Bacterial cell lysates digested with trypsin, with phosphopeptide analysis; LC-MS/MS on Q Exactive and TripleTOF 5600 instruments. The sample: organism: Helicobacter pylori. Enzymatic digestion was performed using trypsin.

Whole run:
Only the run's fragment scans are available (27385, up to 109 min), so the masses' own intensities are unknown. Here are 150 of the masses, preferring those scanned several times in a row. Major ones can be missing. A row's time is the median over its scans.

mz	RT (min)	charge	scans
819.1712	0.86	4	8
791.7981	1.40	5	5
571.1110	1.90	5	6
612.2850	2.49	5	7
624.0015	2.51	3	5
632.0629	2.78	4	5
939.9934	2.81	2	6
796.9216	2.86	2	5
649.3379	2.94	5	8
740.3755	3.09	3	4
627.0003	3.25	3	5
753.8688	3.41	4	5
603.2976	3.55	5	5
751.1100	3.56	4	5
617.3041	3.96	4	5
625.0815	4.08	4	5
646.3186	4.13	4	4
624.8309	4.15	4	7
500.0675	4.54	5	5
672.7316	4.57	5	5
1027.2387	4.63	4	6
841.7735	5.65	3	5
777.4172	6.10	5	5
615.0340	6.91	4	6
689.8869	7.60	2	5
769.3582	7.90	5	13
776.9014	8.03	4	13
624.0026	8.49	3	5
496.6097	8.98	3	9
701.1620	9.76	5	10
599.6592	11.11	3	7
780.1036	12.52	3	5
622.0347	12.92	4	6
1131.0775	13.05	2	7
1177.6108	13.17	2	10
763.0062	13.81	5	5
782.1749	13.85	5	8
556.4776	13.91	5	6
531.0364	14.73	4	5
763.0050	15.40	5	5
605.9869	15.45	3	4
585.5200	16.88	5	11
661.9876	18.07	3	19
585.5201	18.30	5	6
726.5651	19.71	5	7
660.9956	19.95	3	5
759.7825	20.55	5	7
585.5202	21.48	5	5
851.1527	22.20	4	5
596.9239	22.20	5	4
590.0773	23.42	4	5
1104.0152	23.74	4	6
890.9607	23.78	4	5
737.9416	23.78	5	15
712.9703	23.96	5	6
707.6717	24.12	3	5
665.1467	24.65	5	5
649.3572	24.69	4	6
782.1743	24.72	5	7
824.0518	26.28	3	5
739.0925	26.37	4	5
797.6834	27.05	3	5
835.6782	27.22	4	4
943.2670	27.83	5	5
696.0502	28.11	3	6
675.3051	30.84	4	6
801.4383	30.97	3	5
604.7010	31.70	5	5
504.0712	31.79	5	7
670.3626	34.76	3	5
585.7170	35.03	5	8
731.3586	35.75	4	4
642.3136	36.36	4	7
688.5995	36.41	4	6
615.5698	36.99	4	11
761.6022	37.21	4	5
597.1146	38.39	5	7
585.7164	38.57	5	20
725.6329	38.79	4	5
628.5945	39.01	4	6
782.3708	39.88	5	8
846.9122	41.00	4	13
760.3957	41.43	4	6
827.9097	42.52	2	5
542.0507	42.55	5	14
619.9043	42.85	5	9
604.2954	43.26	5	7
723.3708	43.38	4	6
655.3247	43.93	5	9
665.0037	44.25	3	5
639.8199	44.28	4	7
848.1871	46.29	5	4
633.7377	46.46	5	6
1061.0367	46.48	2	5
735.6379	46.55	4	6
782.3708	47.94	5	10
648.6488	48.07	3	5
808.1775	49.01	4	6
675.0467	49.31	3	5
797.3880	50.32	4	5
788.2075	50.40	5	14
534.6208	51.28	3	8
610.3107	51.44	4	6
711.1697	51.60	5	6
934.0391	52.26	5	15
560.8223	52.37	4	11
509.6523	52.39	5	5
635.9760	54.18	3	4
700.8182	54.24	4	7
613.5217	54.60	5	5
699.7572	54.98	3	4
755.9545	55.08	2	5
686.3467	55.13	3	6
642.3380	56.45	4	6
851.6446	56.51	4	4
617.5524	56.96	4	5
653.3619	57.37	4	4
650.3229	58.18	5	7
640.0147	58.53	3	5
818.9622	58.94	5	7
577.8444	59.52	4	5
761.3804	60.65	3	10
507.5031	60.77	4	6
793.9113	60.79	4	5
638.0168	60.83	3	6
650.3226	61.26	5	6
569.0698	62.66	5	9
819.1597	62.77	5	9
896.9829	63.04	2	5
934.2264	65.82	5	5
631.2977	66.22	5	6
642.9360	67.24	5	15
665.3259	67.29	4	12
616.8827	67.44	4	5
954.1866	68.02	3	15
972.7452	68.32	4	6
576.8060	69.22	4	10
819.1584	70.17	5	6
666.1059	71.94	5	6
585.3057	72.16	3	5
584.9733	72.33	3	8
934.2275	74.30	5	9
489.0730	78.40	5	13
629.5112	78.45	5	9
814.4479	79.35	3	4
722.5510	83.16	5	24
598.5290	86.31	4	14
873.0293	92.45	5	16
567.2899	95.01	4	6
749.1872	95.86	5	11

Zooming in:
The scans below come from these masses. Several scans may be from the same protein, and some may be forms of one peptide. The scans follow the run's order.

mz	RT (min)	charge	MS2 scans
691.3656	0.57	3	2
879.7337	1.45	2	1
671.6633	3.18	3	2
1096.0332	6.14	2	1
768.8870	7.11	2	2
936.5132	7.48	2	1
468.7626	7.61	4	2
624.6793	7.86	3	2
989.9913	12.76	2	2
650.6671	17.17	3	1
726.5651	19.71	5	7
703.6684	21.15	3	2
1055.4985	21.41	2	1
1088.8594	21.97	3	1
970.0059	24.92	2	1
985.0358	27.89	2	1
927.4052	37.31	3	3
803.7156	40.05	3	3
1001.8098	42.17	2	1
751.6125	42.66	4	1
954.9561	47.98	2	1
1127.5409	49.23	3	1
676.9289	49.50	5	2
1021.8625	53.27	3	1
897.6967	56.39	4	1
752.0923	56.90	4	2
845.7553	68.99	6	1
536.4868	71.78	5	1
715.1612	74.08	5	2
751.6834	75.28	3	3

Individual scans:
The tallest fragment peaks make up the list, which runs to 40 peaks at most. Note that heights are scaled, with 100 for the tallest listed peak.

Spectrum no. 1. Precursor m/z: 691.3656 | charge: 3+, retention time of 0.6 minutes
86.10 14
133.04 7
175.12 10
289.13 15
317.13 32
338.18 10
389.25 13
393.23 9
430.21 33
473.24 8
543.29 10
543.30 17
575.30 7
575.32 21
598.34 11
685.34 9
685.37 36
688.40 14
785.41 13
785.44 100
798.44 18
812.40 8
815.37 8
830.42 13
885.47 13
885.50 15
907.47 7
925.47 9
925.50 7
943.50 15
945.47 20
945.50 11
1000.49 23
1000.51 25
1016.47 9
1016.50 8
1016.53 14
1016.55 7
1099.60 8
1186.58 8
Fragment matches: 86.10 is L/I immonium, 389.25 is y_3, 393.23 is y_7 2+, 473.24 is y_8 2+, 575.32 is y_5, 685.37 is precursor-H2O 3+, 688.40 is y_6, 785.44 is y_7, 812.40 is b_8-H2O, 830.42 is b_8, 885.47 is y_16-NH3 2+, 925.50 is b_9-H2O, 943.50 is b_9, 945.47 is y_8, 1016.53 is y_9
Best hit: LATQSITDLLAC[Carbamidomethyl]PIADTIR
Estimated confidence: probable, 90%
Also possible: n/a
Protein: Type IV secretion system protein CagE (cagE, Q48252)

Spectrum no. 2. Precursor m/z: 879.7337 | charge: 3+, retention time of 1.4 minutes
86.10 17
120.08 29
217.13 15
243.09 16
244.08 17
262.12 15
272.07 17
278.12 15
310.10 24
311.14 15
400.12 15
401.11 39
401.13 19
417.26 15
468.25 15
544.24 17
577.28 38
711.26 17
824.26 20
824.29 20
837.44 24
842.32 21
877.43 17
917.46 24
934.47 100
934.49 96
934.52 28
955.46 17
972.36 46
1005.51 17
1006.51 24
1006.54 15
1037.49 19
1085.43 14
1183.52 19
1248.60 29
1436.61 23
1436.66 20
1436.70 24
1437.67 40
Fragment matches: 120.08 is F immonium, 262.12 is int. NF, 272.07 is b_2-NH3, 311.14 is int. FY, 401.11 is b_3-NH3, 417.26 is y_3, 577.28 is y_4, 711.26 is b_5-NH3, 824.29 is b_6-H2O, 837.44 is y_6, 842.32 is b_6, 917.46 is y_7-NH3, 934.49 is y_7, 955.46 is y_16 2+, 972.36 is b_7-NH3, 1005.51 is y_8, 1085.43 is b_8-NH3, 1183.52 is b_9-H2O, 1248.60 is y_10, 1436.66 is y_12
Best hit: QC[Carbamidomethyl]EFYNFLVGMNEAPFIC[Carbamidomethyl]NRK
Estimated confidence: probable, 90%
Also possible: n/a
Protein: Type IV secretion system protein CagE (cagE, Q48252)

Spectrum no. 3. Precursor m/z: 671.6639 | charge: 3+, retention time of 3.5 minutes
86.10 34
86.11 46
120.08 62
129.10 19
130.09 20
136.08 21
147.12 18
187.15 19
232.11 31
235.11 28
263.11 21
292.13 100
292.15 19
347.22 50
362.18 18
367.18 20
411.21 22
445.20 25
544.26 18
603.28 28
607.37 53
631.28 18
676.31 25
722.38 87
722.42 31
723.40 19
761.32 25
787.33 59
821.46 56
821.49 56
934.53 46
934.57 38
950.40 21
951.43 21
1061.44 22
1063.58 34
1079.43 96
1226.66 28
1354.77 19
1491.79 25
Fragment matches: 120.08 is F immonium, 129.10 is y_1-H2O, 130.09 is y_1-NH3, 136.08 is Y immonium, 235.11 is a_2, 263.11 is b_2, 292.13 is int. QY, 347.22 is y_3, 607.37 is y_5, 722.42 is y_6, 787.33 is b_6, 821.49 is y_7, 934.57 is y_8, 950.40 is b_7, 1061.44 is b_8-H2O, 1063.58 is y_9, 1079.43 is b_8, 1226.66 is y_10
Best hit: DFTTH[Carbamidomethyl]QYELVDFLSLK
Estimated confidence: uncertain, 60%
Also possible: another sequence or form (uncertain, 40%)
Protein: Serine/threonine-protein kinase CtkA (ctkA, Q9ZKJ5), if the peptide is right

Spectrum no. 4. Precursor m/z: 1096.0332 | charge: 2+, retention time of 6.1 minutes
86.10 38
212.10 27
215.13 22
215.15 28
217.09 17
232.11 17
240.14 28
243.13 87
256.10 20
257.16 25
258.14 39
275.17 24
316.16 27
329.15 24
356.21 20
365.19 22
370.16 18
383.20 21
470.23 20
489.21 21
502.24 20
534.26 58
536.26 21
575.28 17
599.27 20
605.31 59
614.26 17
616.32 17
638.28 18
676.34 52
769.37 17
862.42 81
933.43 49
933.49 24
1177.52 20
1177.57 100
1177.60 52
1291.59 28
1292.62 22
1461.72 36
Fragment matches: 243.13 is b_2, 275.17 is y_2, 356.21 is b_3, 502.24 is int. PFAW, 605.31 is y_5, 676.34 is y_6, 769.37 is b_8-H2O, 862.42 is y_7, 1177.57 is y_10, 1461.72 is y_13
Best hit: IELGTDTGLNPFAWAAC[Carbamidomethyl]VQK
Estimated confidence: probable, 90%
Also possible: n/a
Protein: Type IV secretion system protein CagE (cagE, Q48252)

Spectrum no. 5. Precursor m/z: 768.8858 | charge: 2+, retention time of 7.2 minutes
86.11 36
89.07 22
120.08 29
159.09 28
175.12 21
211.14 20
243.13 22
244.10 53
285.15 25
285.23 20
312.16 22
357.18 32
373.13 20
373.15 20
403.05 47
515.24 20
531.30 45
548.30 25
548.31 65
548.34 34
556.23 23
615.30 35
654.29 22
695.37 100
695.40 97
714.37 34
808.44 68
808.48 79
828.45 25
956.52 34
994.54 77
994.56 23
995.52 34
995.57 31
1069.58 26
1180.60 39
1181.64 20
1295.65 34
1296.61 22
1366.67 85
Fragment matches: 120.08 is F immonium, 159.09 is W immonium, 175.12 is y_1, 357.18 is b_4, 531.30 is y_4-NH3, 548.31 is y_4, 695.40 is y_5, 808.48 is y_6, 994.56 is y_7, 1180.60 is y_9, 1295.65 is y_10, 1366.67 is y_11
Best hit: GIADGQ[Deamidated]WLFPIYR
Estimated confidence: secure, 98%
Also possible: n/a
Protein: Outer membrane beta-barrel protein HofC (BB406_07770, A0AAE5NYV2)

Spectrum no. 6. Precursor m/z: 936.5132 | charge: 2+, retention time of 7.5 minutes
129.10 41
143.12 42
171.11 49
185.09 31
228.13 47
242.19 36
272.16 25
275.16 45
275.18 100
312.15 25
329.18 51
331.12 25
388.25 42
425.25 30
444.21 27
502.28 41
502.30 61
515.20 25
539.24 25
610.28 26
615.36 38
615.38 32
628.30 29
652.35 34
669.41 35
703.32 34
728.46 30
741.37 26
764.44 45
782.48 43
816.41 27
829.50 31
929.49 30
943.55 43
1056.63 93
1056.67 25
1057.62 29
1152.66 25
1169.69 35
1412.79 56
Fragment matches: 143.12 is a_2, 171.11 is b_2, 228.13 is int. LN, 272.16 is b_3, 275.18 is y_2, 329.18 is int. LNT, 331.12 is int. SDQ, 388.25 is y_3, 502.30 is y_4, 615.38 is y_5, 703.32 is b_7, 728.46 is y_6, 816.41 is b_8, 829.50 is y_7, 929.49 is b_9, 943.55 is y_8, 1056.63 is y_9, 1412.79 is y_12
Best hit: AVTTSDQILNTLLNLKQ
Estimated confidence: secure, 99%
Also possible: n/a
Protein: Flagellar hook protein FlgE (flgE, P50610)

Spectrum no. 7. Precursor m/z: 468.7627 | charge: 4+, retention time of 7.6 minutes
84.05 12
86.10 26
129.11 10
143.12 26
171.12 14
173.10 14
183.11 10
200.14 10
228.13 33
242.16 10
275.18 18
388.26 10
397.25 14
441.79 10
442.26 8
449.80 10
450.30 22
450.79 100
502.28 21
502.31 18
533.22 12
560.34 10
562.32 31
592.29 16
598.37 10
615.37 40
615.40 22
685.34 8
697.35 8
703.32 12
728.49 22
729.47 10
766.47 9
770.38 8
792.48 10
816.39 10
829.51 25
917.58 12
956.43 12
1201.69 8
Same neutral mass as scan 6, at another charge and at about the same time. Recurring here: scan 6's b_2, b_7, y_3, y_5 and y_7.
Fragment matches: 171.12 is b_2, 388.26 is y_3, 598.37 is y_5-NH3, 615.37 is y_5, 703.32 is b_7, 829.51 is y_7
Best hit: AVTTSDQILNTLLNLKQ
Estimated confidence: probable, 90%
Also possible: n/a
Protein: Flagellar hook protein FlgE (flgE, P50610)

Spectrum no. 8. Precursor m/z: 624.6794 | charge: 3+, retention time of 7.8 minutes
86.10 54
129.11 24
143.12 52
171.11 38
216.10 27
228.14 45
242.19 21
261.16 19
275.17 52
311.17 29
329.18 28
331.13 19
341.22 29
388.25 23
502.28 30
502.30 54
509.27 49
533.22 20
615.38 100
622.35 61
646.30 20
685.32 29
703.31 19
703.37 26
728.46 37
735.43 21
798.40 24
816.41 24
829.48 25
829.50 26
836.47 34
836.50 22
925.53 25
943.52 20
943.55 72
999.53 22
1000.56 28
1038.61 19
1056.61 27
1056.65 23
The same neutral mass as scan 6, at another charge and at about the same time. The peaks in common include that scan's y_2, y_3, y_4, y_5, y_6, y_7, y_8 and y_9.
Fragment matches: 143.12 is a_2, 171.11 is b_2, 216.10 is int. NT, 228.14 is int. LN, 242.19 is int. LK, 275.17 is y_2, 311.17 is int. LNT-H2O, 329.18 is int. LNT, 331.13 is int. SDQ, 341.22 is int. ILN, 388.25 is y_3, 502.30 is y_4, 615.38 is y_5, 685.32 is b_7-H2O, 728.46 is y_6, 798.40 is b_8-H2O, 816.41 is b_8, 829.50 is y_7, 943.55 is y_8, 1038.61 is y_9-H2O, 1056.65 is y_9
Best hit: AVTTSDQILNTLLNLKQ
Estimated confidence: secure, 99%
Also possible: n/a
Protein: Flagellar hook protein FlgE (flgE, P50610)

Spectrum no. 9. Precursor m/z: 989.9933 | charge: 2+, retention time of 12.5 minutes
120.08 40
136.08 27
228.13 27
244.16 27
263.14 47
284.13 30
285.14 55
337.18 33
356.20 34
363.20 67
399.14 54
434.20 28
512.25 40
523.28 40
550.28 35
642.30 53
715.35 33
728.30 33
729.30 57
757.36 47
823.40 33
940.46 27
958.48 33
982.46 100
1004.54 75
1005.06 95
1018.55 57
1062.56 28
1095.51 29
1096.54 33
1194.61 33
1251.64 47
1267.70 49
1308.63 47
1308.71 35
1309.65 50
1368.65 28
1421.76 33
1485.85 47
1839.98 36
Fragment matches: 136.08 is Y immonium, 363.20 is y_3, 982.46 is y_9, 1194.61 is y_11, 1251.64 is y_12, 1308.63 is y_13, 1421.76 is y_14
Best hit: GWTVNLGGVLGGQVYDSTR
Estimated confidence: probable, 90%
Also possible: n/a
Protein: Outer membrane beta-barrel protein HofC (BB406_07770, A0AAE5NYV2)

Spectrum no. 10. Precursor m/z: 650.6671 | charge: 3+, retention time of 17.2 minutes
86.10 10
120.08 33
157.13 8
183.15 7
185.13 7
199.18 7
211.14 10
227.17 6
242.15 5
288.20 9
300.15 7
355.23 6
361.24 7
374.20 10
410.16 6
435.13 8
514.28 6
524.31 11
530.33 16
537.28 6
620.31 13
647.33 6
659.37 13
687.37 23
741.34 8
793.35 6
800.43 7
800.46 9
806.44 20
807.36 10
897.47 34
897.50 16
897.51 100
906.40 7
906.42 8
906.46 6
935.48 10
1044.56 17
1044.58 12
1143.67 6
Fragment matches: 86.10 is L/I immonium, 120.08 is F immonium, 157.13 is a_2, 183.15 is int. PL-CO, 185.13 is b_2, 211.14 is int. PL, 242.15 is b_3, 300.15 is int. GIE, 355.23 is b_4, 361.24 is y_3, 374.20 is int. PLY, 514.28 is y_8-NH3 2+, 524.31 is y_4, 647.33 is b_6, 687.37 is y_5, 800.46 is y_6, 807.36 is b_7, 897.51 is y_7, 906.42 is b_8, 1044.58 is y_8, 1143.67 is y_9
Best hit: ALGIEYC[Carbamidomethyl]VFPLYYTIK
Estimated confidence: secure, 99%
Also possible: n/a
Protein: Glycosyltransferase family 8 protein (F7218_06430, A0A7K1P199)

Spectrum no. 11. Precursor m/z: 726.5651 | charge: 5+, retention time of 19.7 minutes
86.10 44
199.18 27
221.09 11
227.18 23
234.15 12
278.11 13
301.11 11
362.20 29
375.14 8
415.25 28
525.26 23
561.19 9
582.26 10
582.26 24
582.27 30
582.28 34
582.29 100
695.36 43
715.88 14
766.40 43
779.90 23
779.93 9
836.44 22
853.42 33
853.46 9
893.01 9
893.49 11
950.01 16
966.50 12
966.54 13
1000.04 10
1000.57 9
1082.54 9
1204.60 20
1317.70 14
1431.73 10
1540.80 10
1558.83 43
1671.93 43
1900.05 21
Fragment matches: none made
Best hit: none found

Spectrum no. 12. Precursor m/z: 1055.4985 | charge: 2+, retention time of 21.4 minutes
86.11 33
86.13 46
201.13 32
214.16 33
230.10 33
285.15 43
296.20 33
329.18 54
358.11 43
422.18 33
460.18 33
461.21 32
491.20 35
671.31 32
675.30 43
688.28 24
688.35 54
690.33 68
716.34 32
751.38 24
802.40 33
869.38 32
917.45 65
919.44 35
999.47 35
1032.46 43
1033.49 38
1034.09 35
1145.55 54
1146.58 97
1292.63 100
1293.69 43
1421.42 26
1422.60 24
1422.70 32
Fragment matches: 201.13 is b_2, 296.20 is b_3-H2O, 671.31 is b_6-NH3, 688.35 is b_6, 1033.49 is y_9, 1146.58 is y_10, 1422.70 is y_12
Best hit: LSLQMDEFLDDLQ[Deamidated]LSGER
Estimated confidence: favoured, 70%
Also possible: another sequence or form (outside chance, 30%)
Protein: ToxR-activated gene (TagE) (BCM300_01588, A0A238GXD2), if the peptide is right

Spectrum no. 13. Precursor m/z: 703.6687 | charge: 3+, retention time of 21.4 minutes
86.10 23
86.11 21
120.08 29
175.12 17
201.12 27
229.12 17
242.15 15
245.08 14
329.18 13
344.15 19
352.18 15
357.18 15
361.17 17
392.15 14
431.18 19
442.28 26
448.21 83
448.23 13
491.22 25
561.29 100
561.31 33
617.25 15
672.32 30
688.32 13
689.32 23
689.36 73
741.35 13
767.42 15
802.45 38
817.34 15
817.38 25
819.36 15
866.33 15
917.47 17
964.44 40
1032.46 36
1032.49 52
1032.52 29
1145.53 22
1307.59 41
Fragment matches: 201.12 is b_2, 242.15 is int. LQ, 245.08 is int. DE, 329.18 is int. SLQ, 448.21 is y_4, 491.22 is int. FLDD, 561.29 is y_5, 672.32 is y_6-NH3, 688.32 is b_6, 689.36 is y_6, 802.45 is y_7, 817.38 is b_7, 917.47 is y_8, 964.44 is b_8, 1032.49 is y_9, 1307.59 is b_11
Best hit: LSLQMDEFLDDLQLSGER
Estimated confidence: secure, 99%
Also possible: n/a
Protein: ToxR-activated gene (TagE) (BCM300_01588, A0A238GXD2)

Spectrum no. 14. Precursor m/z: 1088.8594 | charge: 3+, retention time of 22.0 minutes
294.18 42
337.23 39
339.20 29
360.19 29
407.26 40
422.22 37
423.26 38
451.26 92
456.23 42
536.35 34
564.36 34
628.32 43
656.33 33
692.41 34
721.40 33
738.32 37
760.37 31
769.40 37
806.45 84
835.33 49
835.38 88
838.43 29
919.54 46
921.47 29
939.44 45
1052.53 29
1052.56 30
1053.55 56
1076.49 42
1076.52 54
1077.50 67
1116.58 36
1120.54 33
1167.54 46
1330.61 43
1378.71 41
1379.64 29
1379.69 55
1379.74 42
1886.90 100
Fragment matches: 294.18 is y_2, 407.26 is y_3, 451.26 is b_4, 692.41 is b_6, 721.40 is y_5, 806.45 is b_7, 919.54 is b_8, 1052.56 is y_8, 1378.71 is b_12, 1886.90 is y_15
Best hit: IISHIQNLSQEDPPFNTYDPFSWQIFK
Estimated confidence: uncertain, 45%
Also possible: IISHLQNLSQEDPPFNTYDPFSWQIFK (uncertain, 45%)
Leucine and isoleucine cannot be told apart here.
Protein: Lytic transglycosylase domain-containing protein (HG562_03680, A0AAE7P6R8)

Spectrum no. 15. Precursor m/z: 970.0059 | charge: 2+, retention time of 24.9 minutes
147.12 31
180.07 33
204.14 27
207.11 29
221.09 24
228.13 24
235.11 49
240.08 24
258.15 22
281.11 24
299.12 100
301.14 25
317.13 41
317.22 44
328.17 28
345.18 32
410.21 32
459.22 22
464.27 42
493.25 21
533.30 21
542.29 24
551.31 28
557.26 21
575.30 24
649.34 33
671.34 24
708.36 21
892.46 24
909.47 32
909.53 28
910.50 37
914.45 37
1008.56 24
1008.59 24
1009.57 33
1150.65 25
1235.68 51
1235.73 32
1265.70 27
Fragment matches: 204.14 is y_2, 317.22 is y_3, 328.17 is b_3, 533.30 is y_5-H2O, 551.31 is y_5, 557.26 is b_5, 892.46 is y_9-NH3, 914.45 is b_8-NH3, 1008.56 is y_10, 1235.68 is y_12
Best hit: VNNQTFNLVSGTLSFLGK
Estimated confidence: probable, 90%
Also possible: n/a
Protein: Uncharacterized protein (DD751_03725, A0A496H5K2)

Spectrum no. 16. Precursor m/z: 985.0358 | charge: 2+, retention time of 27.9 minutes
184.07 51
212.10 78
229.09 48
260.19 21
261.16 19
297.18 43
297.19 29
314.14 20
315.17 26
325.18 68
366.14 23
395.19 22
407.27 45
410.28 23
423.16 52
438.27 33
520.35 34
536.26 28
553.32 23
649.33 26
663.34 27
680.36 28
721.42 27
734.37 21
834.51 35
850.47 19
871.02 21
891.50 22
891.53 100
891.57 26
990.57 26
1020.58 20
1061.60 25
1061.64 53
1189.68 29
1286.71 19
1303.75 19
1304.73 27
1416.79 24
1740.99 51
Fragment matches: 212.10 is int. NP, 229.09 is b_2, 260.19 is y_2, 261.16 is int. LF, 314.14 is int. NQA, 315.17 is int. LSN, 366.14 is b_4-NH3, 407.27 is y_3, 423.16 is b_5-NH3, 438.27 is int. PGGLL, 520.35 is y_4, 649.33 is b_7-NH3, 721.42 is y_6, 834.51 is y_7, 871.02 is y_17 2+, 891.53 is y_8, 1061.64 is y_10, 1189.68 is y_11, 1286.71 is y_12-NH3, 1303.75 is y_12, 1740.99 is y_17
Best hit: [Carbamidomethyl]-GNPGGLLNQAVGLSNLFIK
Estimated confidence: favoured, 65%
Also possible: another sequence or form (outside chance, 35%)
Protein: PDZ domain-containing protein (F7218_02155, A0A7K1NZ75), if the peptide is right

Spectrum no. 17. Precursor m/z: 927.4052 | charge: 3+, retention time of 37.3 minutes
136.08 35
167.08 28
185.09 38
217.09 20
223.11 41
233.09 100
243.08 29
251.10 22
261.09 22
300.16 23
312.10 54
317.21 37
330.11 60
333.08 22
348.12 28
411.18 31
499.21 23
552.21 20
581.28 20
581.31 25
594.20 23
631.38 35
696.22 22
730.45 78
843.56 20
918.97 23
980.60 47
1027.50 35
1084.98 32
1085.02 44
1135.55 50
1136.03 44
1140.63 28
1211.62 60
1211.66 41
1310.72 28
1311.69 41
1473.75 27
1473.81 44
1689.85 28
Fragment matches: 136.08 is Y immonium, 233.09 is a_2, 243.08 is b_2-H2O, 261.09 is b_2, 317.21 is y_3, 330.11 is b_3-H2O, 348.12 is b_3, 631.38 is y_6, 730.45 is y_7, 918.97 is y_16 2+, 980.60 is y_9, 1027.50 is y_18 2+, 1085.02 is y_19 2+, 1135.55 is y_20 2+, 1140.63 is y_10, 1211.66 is y_11, 1310.72 is y_12, 1473.81 is y_13, 1689.85 is y_15
Best hit: EMSYTN[Deamidated]GC[Carbamidomethyl]FSEYVAC[Carbamidomethyl]HIVNSLGLK
Estimated confidence: secure, 99%
Also possible: n/a
Protein: Serine/threonine-protein kinase CtkA (ctkA, Q9ZKJ5)

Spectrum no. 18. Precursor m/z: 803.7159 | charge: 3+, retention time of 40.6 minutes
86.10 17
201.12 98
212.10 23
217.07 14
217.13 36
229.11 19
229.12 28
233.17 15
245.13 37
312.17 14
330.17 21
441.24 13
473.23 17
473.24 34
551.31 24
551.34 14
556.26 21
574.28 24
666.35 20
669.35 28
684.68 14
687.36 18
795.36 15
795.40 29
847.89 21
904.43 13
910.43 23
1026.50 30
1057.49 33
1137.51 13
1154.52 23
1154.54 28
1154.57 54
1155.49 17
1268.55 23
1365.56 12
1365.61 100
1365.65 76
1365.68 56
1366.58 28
Fragment matches: 201.12 is a_2, 229.12 is b_2, 330.17 is a_3, 473.24 is int. PFLD, 551.34 is y_4, 574.28 is int. PFLDT, 666.35 is y_5, 687.36 is int. PFLDTI, 795.40 is y_6, 847.89 is y_14 2+, 910.43 is y_7, 1026.50 is y_17 2+, 1057.49 is y_8, 1137.51 is y_9-NH3, 1154.54 is y_9, 1365.65 is y_11
Best hit: DIEPFLDTIPNPFDEDFTKR
Estimated confidence: secure, 99%
Also possible: n/a
Protein: Glycosyltransferase family 8 protein (F7218_06430, A0A7K1P199)

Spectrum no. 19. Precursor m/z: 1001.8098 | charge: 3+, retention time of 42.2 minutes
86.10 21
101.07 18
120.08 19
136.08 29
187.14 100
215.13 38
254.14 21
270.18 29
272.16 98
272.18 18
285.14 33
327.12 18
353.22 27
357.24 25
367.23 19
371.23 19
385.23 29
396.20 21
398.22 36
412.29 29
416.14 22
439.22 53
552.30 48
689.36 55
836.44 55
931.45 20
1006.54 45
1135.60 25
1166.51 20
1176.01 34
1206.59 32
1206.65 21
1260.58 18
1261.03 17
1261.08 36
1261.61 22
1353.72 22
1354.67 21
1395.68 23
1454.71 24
Fragment matches: 120.08 is F immonium, 136.08 is Y immonium, 187.14 is a_2, 215.13 is b_2, 272.16 is b_3, 367.23 is b_4-H2O, 416.14 is int. GDQD, 439.22 is y_3, 552.30 is y_4, 689.36 is y_5, 836.44 is y_6, 1006.54 is y_8, 1135.60 is y_9, 1166.51 is y_20-H2O 2+, 1260.58 is y_22 2+, 1261.08 is y_22 2+ isotope, 1454.71 is y_12
Best hit: TIGLVGLGDQDTYSETFAEGIFHIYEK
Estimated confidence: probable, 90%
Also possible: n/a
Protein: Flavodoxin (fldA, Q9ZK53)

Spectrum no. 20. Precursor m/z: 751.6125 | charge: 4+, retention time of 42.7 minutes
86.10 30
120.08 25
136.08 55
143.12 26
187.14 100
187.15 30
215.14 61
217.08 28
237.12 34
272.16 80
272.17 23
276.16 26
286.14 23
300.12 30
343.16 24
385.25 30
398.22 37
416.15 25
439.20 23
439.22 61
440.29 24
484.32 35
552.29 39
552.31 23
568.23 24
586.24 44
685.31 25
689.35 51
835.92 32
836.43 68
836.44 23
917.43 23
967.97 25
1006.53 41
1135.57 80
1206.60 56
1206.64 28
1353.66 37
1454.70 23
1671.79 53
Same neutral mass as scan 19, at another charge and at about the same time. The peaks in common include that scan's b_2, b_3, y_3, y_4, y_5, y_6, y_8 and y_12.
Fragment matches: 120.08 is F immonium, 136.08 is Y immonium, 187.14 is a_2, 215.14 is b_2, 272.16 is b_3, 286.14 is int. LGD, 385.25 is b_4, 398.22 is int. IFH, 439.22 is y_3, 484.32 is b_5, 552.31 is y_4, 689.35 is y_5, 835.92 is y_14 2+, 836.43 is y_6, 917.43 is y_15 2+, 967.97 is y_16 2+, 1006.53 is y_8, 1135.57 is y_9, 1206.60 is y_10, 1353.66 is y_11, 1454.70 is y_12
Best hit: TIGLVGLGDQDTYSETFAEGIFHIYEK
Estimated confidence: secure, 99%
Also possible: n/a
Protein: Flavodoxin (fldA, Q9ZK53)

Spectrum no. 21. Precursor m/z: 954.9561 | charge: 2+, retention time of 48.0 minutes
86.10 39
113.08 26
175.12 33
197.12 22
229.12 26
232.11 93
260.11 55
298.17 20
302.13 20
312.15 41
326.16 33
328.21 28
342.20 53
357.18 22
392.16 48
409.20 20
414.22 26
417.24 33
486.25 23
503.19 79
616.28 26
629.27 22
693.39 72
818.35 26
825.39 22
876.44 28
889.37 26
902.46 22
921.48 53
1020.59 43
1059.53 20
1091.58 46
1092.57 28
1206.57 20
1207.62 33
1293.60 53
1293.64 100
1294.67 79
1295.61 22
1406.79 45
Fragment matches: 175.12 is y_1, 232.11 is a_2, 260.11 is b_2, 357.18 is int. DQI, 417.24 is y_3, 503.19 is b_4, 616.28 is b_5, 693.39 is y_5, 818.35 is b_7, 889.37 is b_8, 1020.59 is y_8, 1293.64 is y_11
Best hit: [Carbamidomethyl]-MADQISDAVLDYIIER
Estimated confidence: favoured, 70%
Also possible: another sequence or form (outside chance, 30%)
Protein: S-adenosylmethionine synthase (metK, P56460), if the peptide is right

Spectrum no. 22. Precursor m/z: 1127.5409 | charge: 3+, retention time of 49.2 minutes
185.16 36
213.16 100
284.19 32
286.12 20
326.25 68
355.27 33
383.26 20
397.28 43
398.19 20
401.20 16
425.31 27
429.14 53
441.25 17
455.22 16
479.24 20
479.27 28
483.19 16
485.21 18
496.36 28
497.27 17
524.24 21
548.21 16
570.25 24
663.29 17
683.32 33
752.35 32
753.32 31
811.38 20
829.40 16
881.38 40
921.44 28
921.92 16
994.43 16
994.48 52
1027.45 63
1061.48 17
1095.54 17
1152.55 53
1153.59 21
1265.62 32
Fragment matches: 213.16 is b_2, 326.25 is b_3, 425.31 is b_4, 479.27 is y_4
Best hit: VILVAPTAGAGDLQTDWEDFLGTLESSDFANK
Estimated confidence: uncertain, 60%
Also possible: another sequence or form (uncertain, 40%)
Protein: a variant or close relative of Flavodoxin (fldA, Q9ZK53), if the peptide is right

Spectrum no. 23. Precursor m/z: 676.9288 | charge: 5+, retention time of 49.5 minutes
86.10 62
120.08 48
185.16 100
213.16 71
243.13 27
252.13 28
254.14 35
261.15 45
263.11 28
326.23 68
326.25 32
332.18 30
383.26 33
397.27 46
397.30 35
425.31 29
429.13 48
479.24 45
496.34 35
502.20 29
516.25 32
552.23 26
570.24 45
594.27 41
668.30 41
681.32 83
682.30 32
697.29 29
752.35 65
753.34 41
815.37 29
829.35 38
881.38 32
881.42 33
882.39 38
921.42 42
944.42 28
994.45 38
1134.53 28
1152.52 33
Fragment matches: 120.08 is F immonium, 185.16 is a_2, 213.16 is b_2, 261.15 is y_2, 425.31 is b_4, 496.34 is b_5, 681.32 is y_6, 921.42 is y_16-NH3 2+
Best hit: VILVAPTAGAGDLQTDWEDFLGTLESSDFANK
Estimated confidence: uncertain, 60%
Also possible: another sequence or form (uncertain, 40%)
Protein: a variant or close relative of Flavodoxin (fldA, Q9ZK53), if the peptide is right

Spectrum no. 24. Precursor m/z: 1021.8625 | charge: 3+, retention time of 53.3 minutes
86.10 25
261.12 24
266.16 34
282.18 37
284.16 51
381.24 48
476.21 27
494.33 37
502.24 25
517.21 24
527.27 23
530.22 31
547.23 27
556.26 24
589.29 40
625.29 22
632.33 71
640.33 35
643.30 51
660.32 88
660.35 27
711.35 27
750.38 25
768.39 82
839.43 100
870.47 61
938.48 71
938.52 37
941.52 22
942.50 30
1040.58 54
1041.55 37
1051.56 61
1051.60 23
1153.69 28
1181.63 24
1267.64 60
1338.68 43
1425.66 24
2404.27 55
Fragment matches: 266.16 is y_2-H2O, 282.18 is int. PIA, 476.21 is int. PYTN, 494.33 is int. PIAVL, 530.22 is b_5-NH3, 643.30 is b_6-NH3, 660.32 is b_6, 750.38 is y_7-H2O, 768.39 is y_7, 839.43 is y_8, 870.47 is b_8, 938.52 is y_9, 941.52 is b_9, 1040.58 is b_10, 1051.60 is y_10, 1338.68 is y_13, 2404.27 is y_25
Best hit: APYTNLPIAVLVNGGSASASEIVAGALQDHK
Estimated confidence: probable, 90%
Also possible: n/a
Protein: PDZ domain-containing protein (F7218_02155, A0A7K1NZ75)

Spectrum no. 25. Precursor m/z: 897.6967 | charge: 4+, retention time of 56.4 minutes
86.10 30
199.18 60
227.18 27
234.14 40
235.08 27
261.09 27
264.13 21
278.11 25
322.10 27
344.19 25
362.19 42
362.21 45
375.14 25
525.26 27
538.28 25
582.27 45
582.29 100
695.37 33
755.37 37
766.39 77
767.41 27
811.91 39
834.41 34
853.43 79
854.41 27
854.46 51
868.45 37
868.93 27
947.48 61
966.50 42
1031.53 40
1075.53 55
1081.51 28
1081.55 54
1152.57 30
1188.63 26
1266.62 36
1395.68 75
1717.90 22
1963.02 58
Fragment matches: 86.10 is L/I immonium, 199.18 is a_2, 227.18 is b_2, 234.14 is y_2, 261.09 is int. ME, 278.11 is int. GYG, 322.10 is int. SM[Oxidation]S, 344.19 is y_4-H2O, 362.21 is y_4, 525.26 is y_5, 582.29 is y_6, 695.37 is y_7, 766.39 is y_8, 811.91 is b_16 2+, 853.43 is y_9, 868.45 is b_17 2+, 966.50 is y_10, 1031.53 is b_20 2+, 1081.55 is y_11, 1152.57 is y_12, 1266.62 is y_13, 1395.68 is y_14, 1717.90 is b_17-H2O, 1963.02 is b_19
Best hit: IISM[Oxidation]SPPSSGGTHLIQILNVMENADLSALGYGASK
Estimated confidence: probable, 90%
Also possible: n/a
Protein: Glutathione hydrolase proenzyme (ggt, A0AAE7PBS4)

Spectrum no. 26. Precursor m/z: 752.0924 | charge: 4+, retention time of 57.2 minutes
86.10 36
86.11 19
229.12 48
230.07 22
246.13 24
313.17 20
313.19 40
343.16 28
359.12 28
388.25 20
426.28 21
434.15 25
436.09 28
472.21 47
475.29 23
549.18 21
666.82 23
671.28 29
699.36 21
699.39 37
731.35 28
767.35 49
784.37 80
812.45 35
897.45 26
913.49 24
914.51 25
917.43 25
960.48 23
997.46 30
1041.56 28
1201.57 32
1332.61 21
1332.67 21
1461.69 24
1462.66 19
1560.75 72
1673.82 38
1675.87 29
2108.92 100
Fragment matches: 229.12 is int. ID, 313.19 is b_3, 343.16 is int. IDN, 388.25 is y_3, 426.28 is b_4, 472.21 is int. IDNE, 475.29 is y_4, 549.18 is int. IDC[Carbamidomethyl]C[Carbamidomethyl], 666.82 is y_11 2+, 699.39 is y_6, 731.35 is y_12 2+, 767.35 is b_7-NH3, 784.37 is b_7, 812.45 is y_7, 897.45 is b_8, 917.43 is y_15 2+, 997.46 is y_16 2+, 1041.56 is y_9, 1332.67 is y_11, 1461.69 is y_12, 1560.75 is y_13, 1673.82 is y_14, 2108.92 is y_17
Best hit: IAQIDNEIDC[Carbamidomethyl]C[Carbamidomethyl]IVEMC[Carbamidomethyl]QTLSHSLQK
Estimated confidence: secure, 99%
Also possible: n/a
Protein: a variant or close relative of Endonuclease MutS2 (mutS2, Q9ZLL4)

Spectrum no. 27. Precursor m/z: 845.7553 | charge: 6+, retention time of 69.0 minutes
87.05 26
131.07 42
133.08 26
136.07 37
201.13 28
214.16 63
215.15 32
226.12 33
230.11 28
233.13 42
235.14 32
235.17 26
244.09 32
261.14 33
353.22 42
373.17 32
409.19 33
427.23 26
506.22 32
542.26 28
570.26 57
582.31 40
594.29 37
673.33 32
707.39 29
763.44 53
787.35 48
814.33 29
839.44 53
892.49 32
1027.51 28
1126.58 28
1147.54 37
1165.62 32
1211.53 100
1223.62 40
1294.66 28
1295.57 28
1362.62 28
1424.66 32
Fragment matches: none made
Best hit: no reliable match

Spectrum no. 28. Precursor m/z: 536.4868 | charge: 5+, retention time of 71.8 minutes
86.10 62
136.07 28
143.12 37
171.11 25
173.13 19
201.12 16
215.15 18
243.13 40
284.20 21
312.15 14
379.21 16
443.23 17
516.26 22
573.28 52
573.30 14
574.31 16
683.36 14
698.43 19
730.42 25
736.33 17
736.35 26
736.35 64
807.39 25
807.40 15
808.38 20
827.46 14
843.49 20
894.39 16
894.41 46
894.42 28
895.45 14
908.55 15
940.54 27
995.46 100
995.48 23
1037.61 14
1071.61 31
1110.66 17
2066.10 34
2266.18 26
Fragment matches: 143.12 is a_2, 171.11 is b_2, 201.12 is int. SL, 243.13 is int. IE, 284.20 is b_3, 379.21 is y_3, 516.26 is y_4, 573.28 is y_5, 736.35 is y_6, 807.39 is y_7, 894.42 is y_8, 995.46 is y_9, 1110.66 is b_10, 2066.10 is y_18, 2266.18 is y_20
Best hit: GIIESLDLLRPIYSLTSAYGHFGR
Estimated confidence: secure, 99%
Also possible: n/a
Protein: S-adenosylmethionine synthase (metK, P56460)

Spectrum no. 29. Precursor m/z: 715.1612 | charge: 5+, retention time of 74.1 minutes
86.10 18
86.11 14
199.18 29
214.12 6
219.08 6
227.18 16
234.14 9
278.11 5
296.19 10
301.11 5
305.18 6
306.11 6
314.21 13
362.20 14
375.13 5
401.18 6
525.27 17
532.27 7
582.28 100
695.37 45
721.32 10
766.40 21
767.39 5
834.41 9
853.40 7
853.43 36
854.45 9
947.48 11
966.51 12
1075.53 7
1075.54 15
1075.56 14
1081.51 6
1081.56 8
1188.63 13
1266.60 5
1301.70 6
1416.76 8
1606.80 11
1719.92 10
Against scan 25, this peptide measures about 15.99 Da lighter. The peaks in common include scan 25's y_5, y_6, y_7, y_8, y_9, y_10, y_11 and y_13.
Fragment matches: 86.10 is L/I immonium, 199.18 is a_2, 214.12 is int. NV, 219.08 is int. SM, 227.18 is b_2, 234.14 is y_2, 278.11 is int. GYG, 296.19 is b_3-H2O, 301.11 is int. NAD, 305.18 is y_3, 314.21 is b_3, 362.20 is y_4, 375.13 is int. MEN, 525.27 is y_5, 532.27 is b_5, 582.28 is y_6, 695.37 is y_7, 766.40 is y_8, 853.43 is y_9, 966.51 is y_10, 1081.56 is y_11, 1266.60 is y_13, 1606.80 is b_16, 1719.92 is b_17
Best hit: IISMSPPSSGGTHLIQILNVMENADLSALGYGASK
Estimated confidence: probable, 90%
Also possible: n/a
Protein: Glutathione hydrolase proenzyme (ggt, A0AAE7PBS4)

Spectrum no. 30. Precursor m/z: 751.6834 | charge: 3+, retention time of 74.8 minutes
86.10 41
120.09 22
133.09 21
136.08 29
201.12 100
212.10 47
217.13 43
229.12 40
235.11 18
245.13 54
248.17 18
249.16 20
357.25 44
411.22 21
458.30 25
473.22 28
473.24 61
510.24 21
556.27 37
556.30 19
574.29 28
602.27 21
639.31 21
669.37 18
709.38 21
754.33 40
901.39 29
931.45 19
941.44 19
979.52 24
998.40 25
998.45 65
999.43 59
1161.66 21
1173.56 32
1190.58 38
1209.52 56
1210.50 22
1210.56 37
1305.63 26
Against scan 18, this peptide measures about 156.10 Da lighter. The peaks in common include that scan's b_2. Shifted by that mass: scan 18's y_6 to 639.31 (y_5 here), y_7 to 754.33 (y_6 here), y_8 to 901.39 (y_7 here), y_9 to 998.45 (y_8 here).
Fragment matches: 86.10 is L/I immonium, 201.12 is a_2, 229.12 is b_2, 473.24 is int. PFLD, 574.29 is int. PFLDT, 639.31 is y_5, 754.33 is y_6, 901.39 is y_7, 931.45 is b_8, 998.45 is y_8, 1209.52 is y_10
Best hit: DIEPFLDTIPNPFDEDFTK
Estimated confidence: probable, 90%
Also possible: n/a
Protein: Glycosyltransferase family 8 protein (F7218_06430, A0A7K1P199)

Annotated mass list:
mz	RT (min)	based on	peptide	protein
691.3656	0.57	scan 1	LATQSITDLLAC[Carbamidomethyl]PIADTIR	cagE
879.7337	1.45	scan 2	QC[Carbamidomethyl]EFYNFLVGMNEAPFIC[Carbamidomethyl]NRK	cagE
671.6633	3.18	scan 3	DFTTH[Carbamidomethyl]QYELVDFLSLK (uncertain)	ctkA, if the peptide is right
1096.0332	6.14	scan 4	IELGTDTGLNPFAWAAC[Carbamidomethyl]VQK	cagE
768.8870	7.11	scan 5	GIADGQ[Deamidated]WLFPIYR	Outer membrane beta-barrel protein HofC (A0AAE5NYV2)
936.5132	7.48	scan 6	AVTTSDQILNTLLNLKQ	flgE
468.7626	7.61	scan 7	AVTTSDQILNTLLNLKQ	flgE
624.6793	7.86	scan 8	AVTTSDQILNTLLNLKQ	flgE
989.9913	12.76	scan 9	GWTVNLGGVLGGQVYDSTR	Outer membrane beta-barrel protein HofC (A0AAE5NYV2)
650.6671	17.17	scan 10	ALGIEYC[Carbamidomethyl]VFPLYYTIK	Glycosyltransferase family 8 protein (A0A7K1P199)
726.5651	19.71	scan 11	unlabelled	-
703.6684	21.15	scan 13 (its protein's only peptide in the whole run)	LSLQMDEFLDDLQLSGER	ToxR-activated gene (TagE) (A0A238GXD2) (rests on one peptide)
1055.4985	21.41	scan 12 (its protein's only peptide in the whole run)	LSLQMDEFLDDLQ[Deamidated]LSGER (uncertain)	ToxR-activated gene (TagE) (A0A238GXD2), if the peptide is right (rests on one peptide)
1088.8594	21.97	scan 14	IISHIQNLSQEDPPFNTYDPFSWQIFK (I or L uncertain)	Lytic transglycosylase domain-containing protein (A0AAE7P6R8)
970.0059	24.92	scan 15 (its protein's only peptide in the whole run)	VNNQTFNLVSGTLSFLGK	Uncharacterized protein (A0A496H5K2) (rests on one peptide)
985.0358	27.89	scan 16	[Carbamidomethyl]-GNPGGLLNQAVGLSNLFIK (uncertain)	PDZ domain-containing protein (A0A7K1NZ75), if the peptide is right
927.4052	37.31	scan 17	EMSYTN[Deamidated]GC[Carbamidomethyl]FSEYVAC[Carbamidomethyl]HIVNSLGLK	ctkA
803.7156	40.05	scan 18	DIEPFLDTIPNPFDEDFTKR	Glycosyltransferase family 8 protein (A0A7K1P199)
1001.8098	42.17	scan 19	TIGLVGLGDQDTYSETFAEGIFHIYEK	fldA
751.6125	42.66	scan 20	TIGLVGLGDQDTYSETFAEGIFHIYEK	fldA
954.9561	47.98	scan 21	[Carbamidomethyl]-MADQISDAVLDYIIER (uncertain)	metK, if the peptide is right
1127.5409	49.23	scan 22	VILVAPTAGAGDLQTDWEDFLGTLESSDFANK (uncertain)	a variant or close relative of fldA, if the peptide is right
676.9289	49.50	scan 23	VILVAPTAGAGDLQTDWEDFLGTLESSDFANK (uncertain)	a variant or close relative of fldA, if the peptide is right
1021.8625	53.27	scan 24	APYTNLPIAVLVNGGSASASEIVAGALQDHK	PDZ domain-containing protein (A0A7K1NZ75)
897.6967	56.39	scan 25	IISM[Oxidation]SPPSSGGTHLIQILNVMENADLSALGYGASK	ggt
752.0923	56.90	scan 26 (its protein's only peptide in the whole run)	IAQIDNEIDC[Carbamidomethyl]C[Carbamidomethyl]IVEMC[Carbamidomethyl]QTLSHSLQK	a variant or close relative of mutS2 (rests on one peptide)
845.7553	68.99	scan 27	unlabelled	-
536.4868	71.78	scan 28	GIIESLDLLRPIYSLTSAYGHFGR	metK
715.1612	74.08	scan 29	IISMSPPSSGGTHLIQILNVMENADLSALGYGASK	ggt
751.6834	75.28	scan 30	DIEPFLDTIPNPFDEDFTK	Glycosyltransferase family 8 protein (A0A7K1P199)

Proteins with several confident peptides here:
- Scans 1, 2 and 4: 3 peptides of Type IV secretion system protein CagE (cagE, Q48252). These scans cover residues 340-360, 657-676 and 861-879 of its 983 residues.
- Scans 5 and 9: 2 peptides of Outer membrane beta-barrel protein HofC (BB406_07770, A0AAE5NYV2). These scans cover residues 79-97 and 234-246 of its 528 residues.
- Scans 10, 18 and 30: 3 peptides of Glycosyltransferase family 8 protein (F7218_06430, A0A7K1P199). These scans cover residues 84-103 and 209-224 of its 398 residues.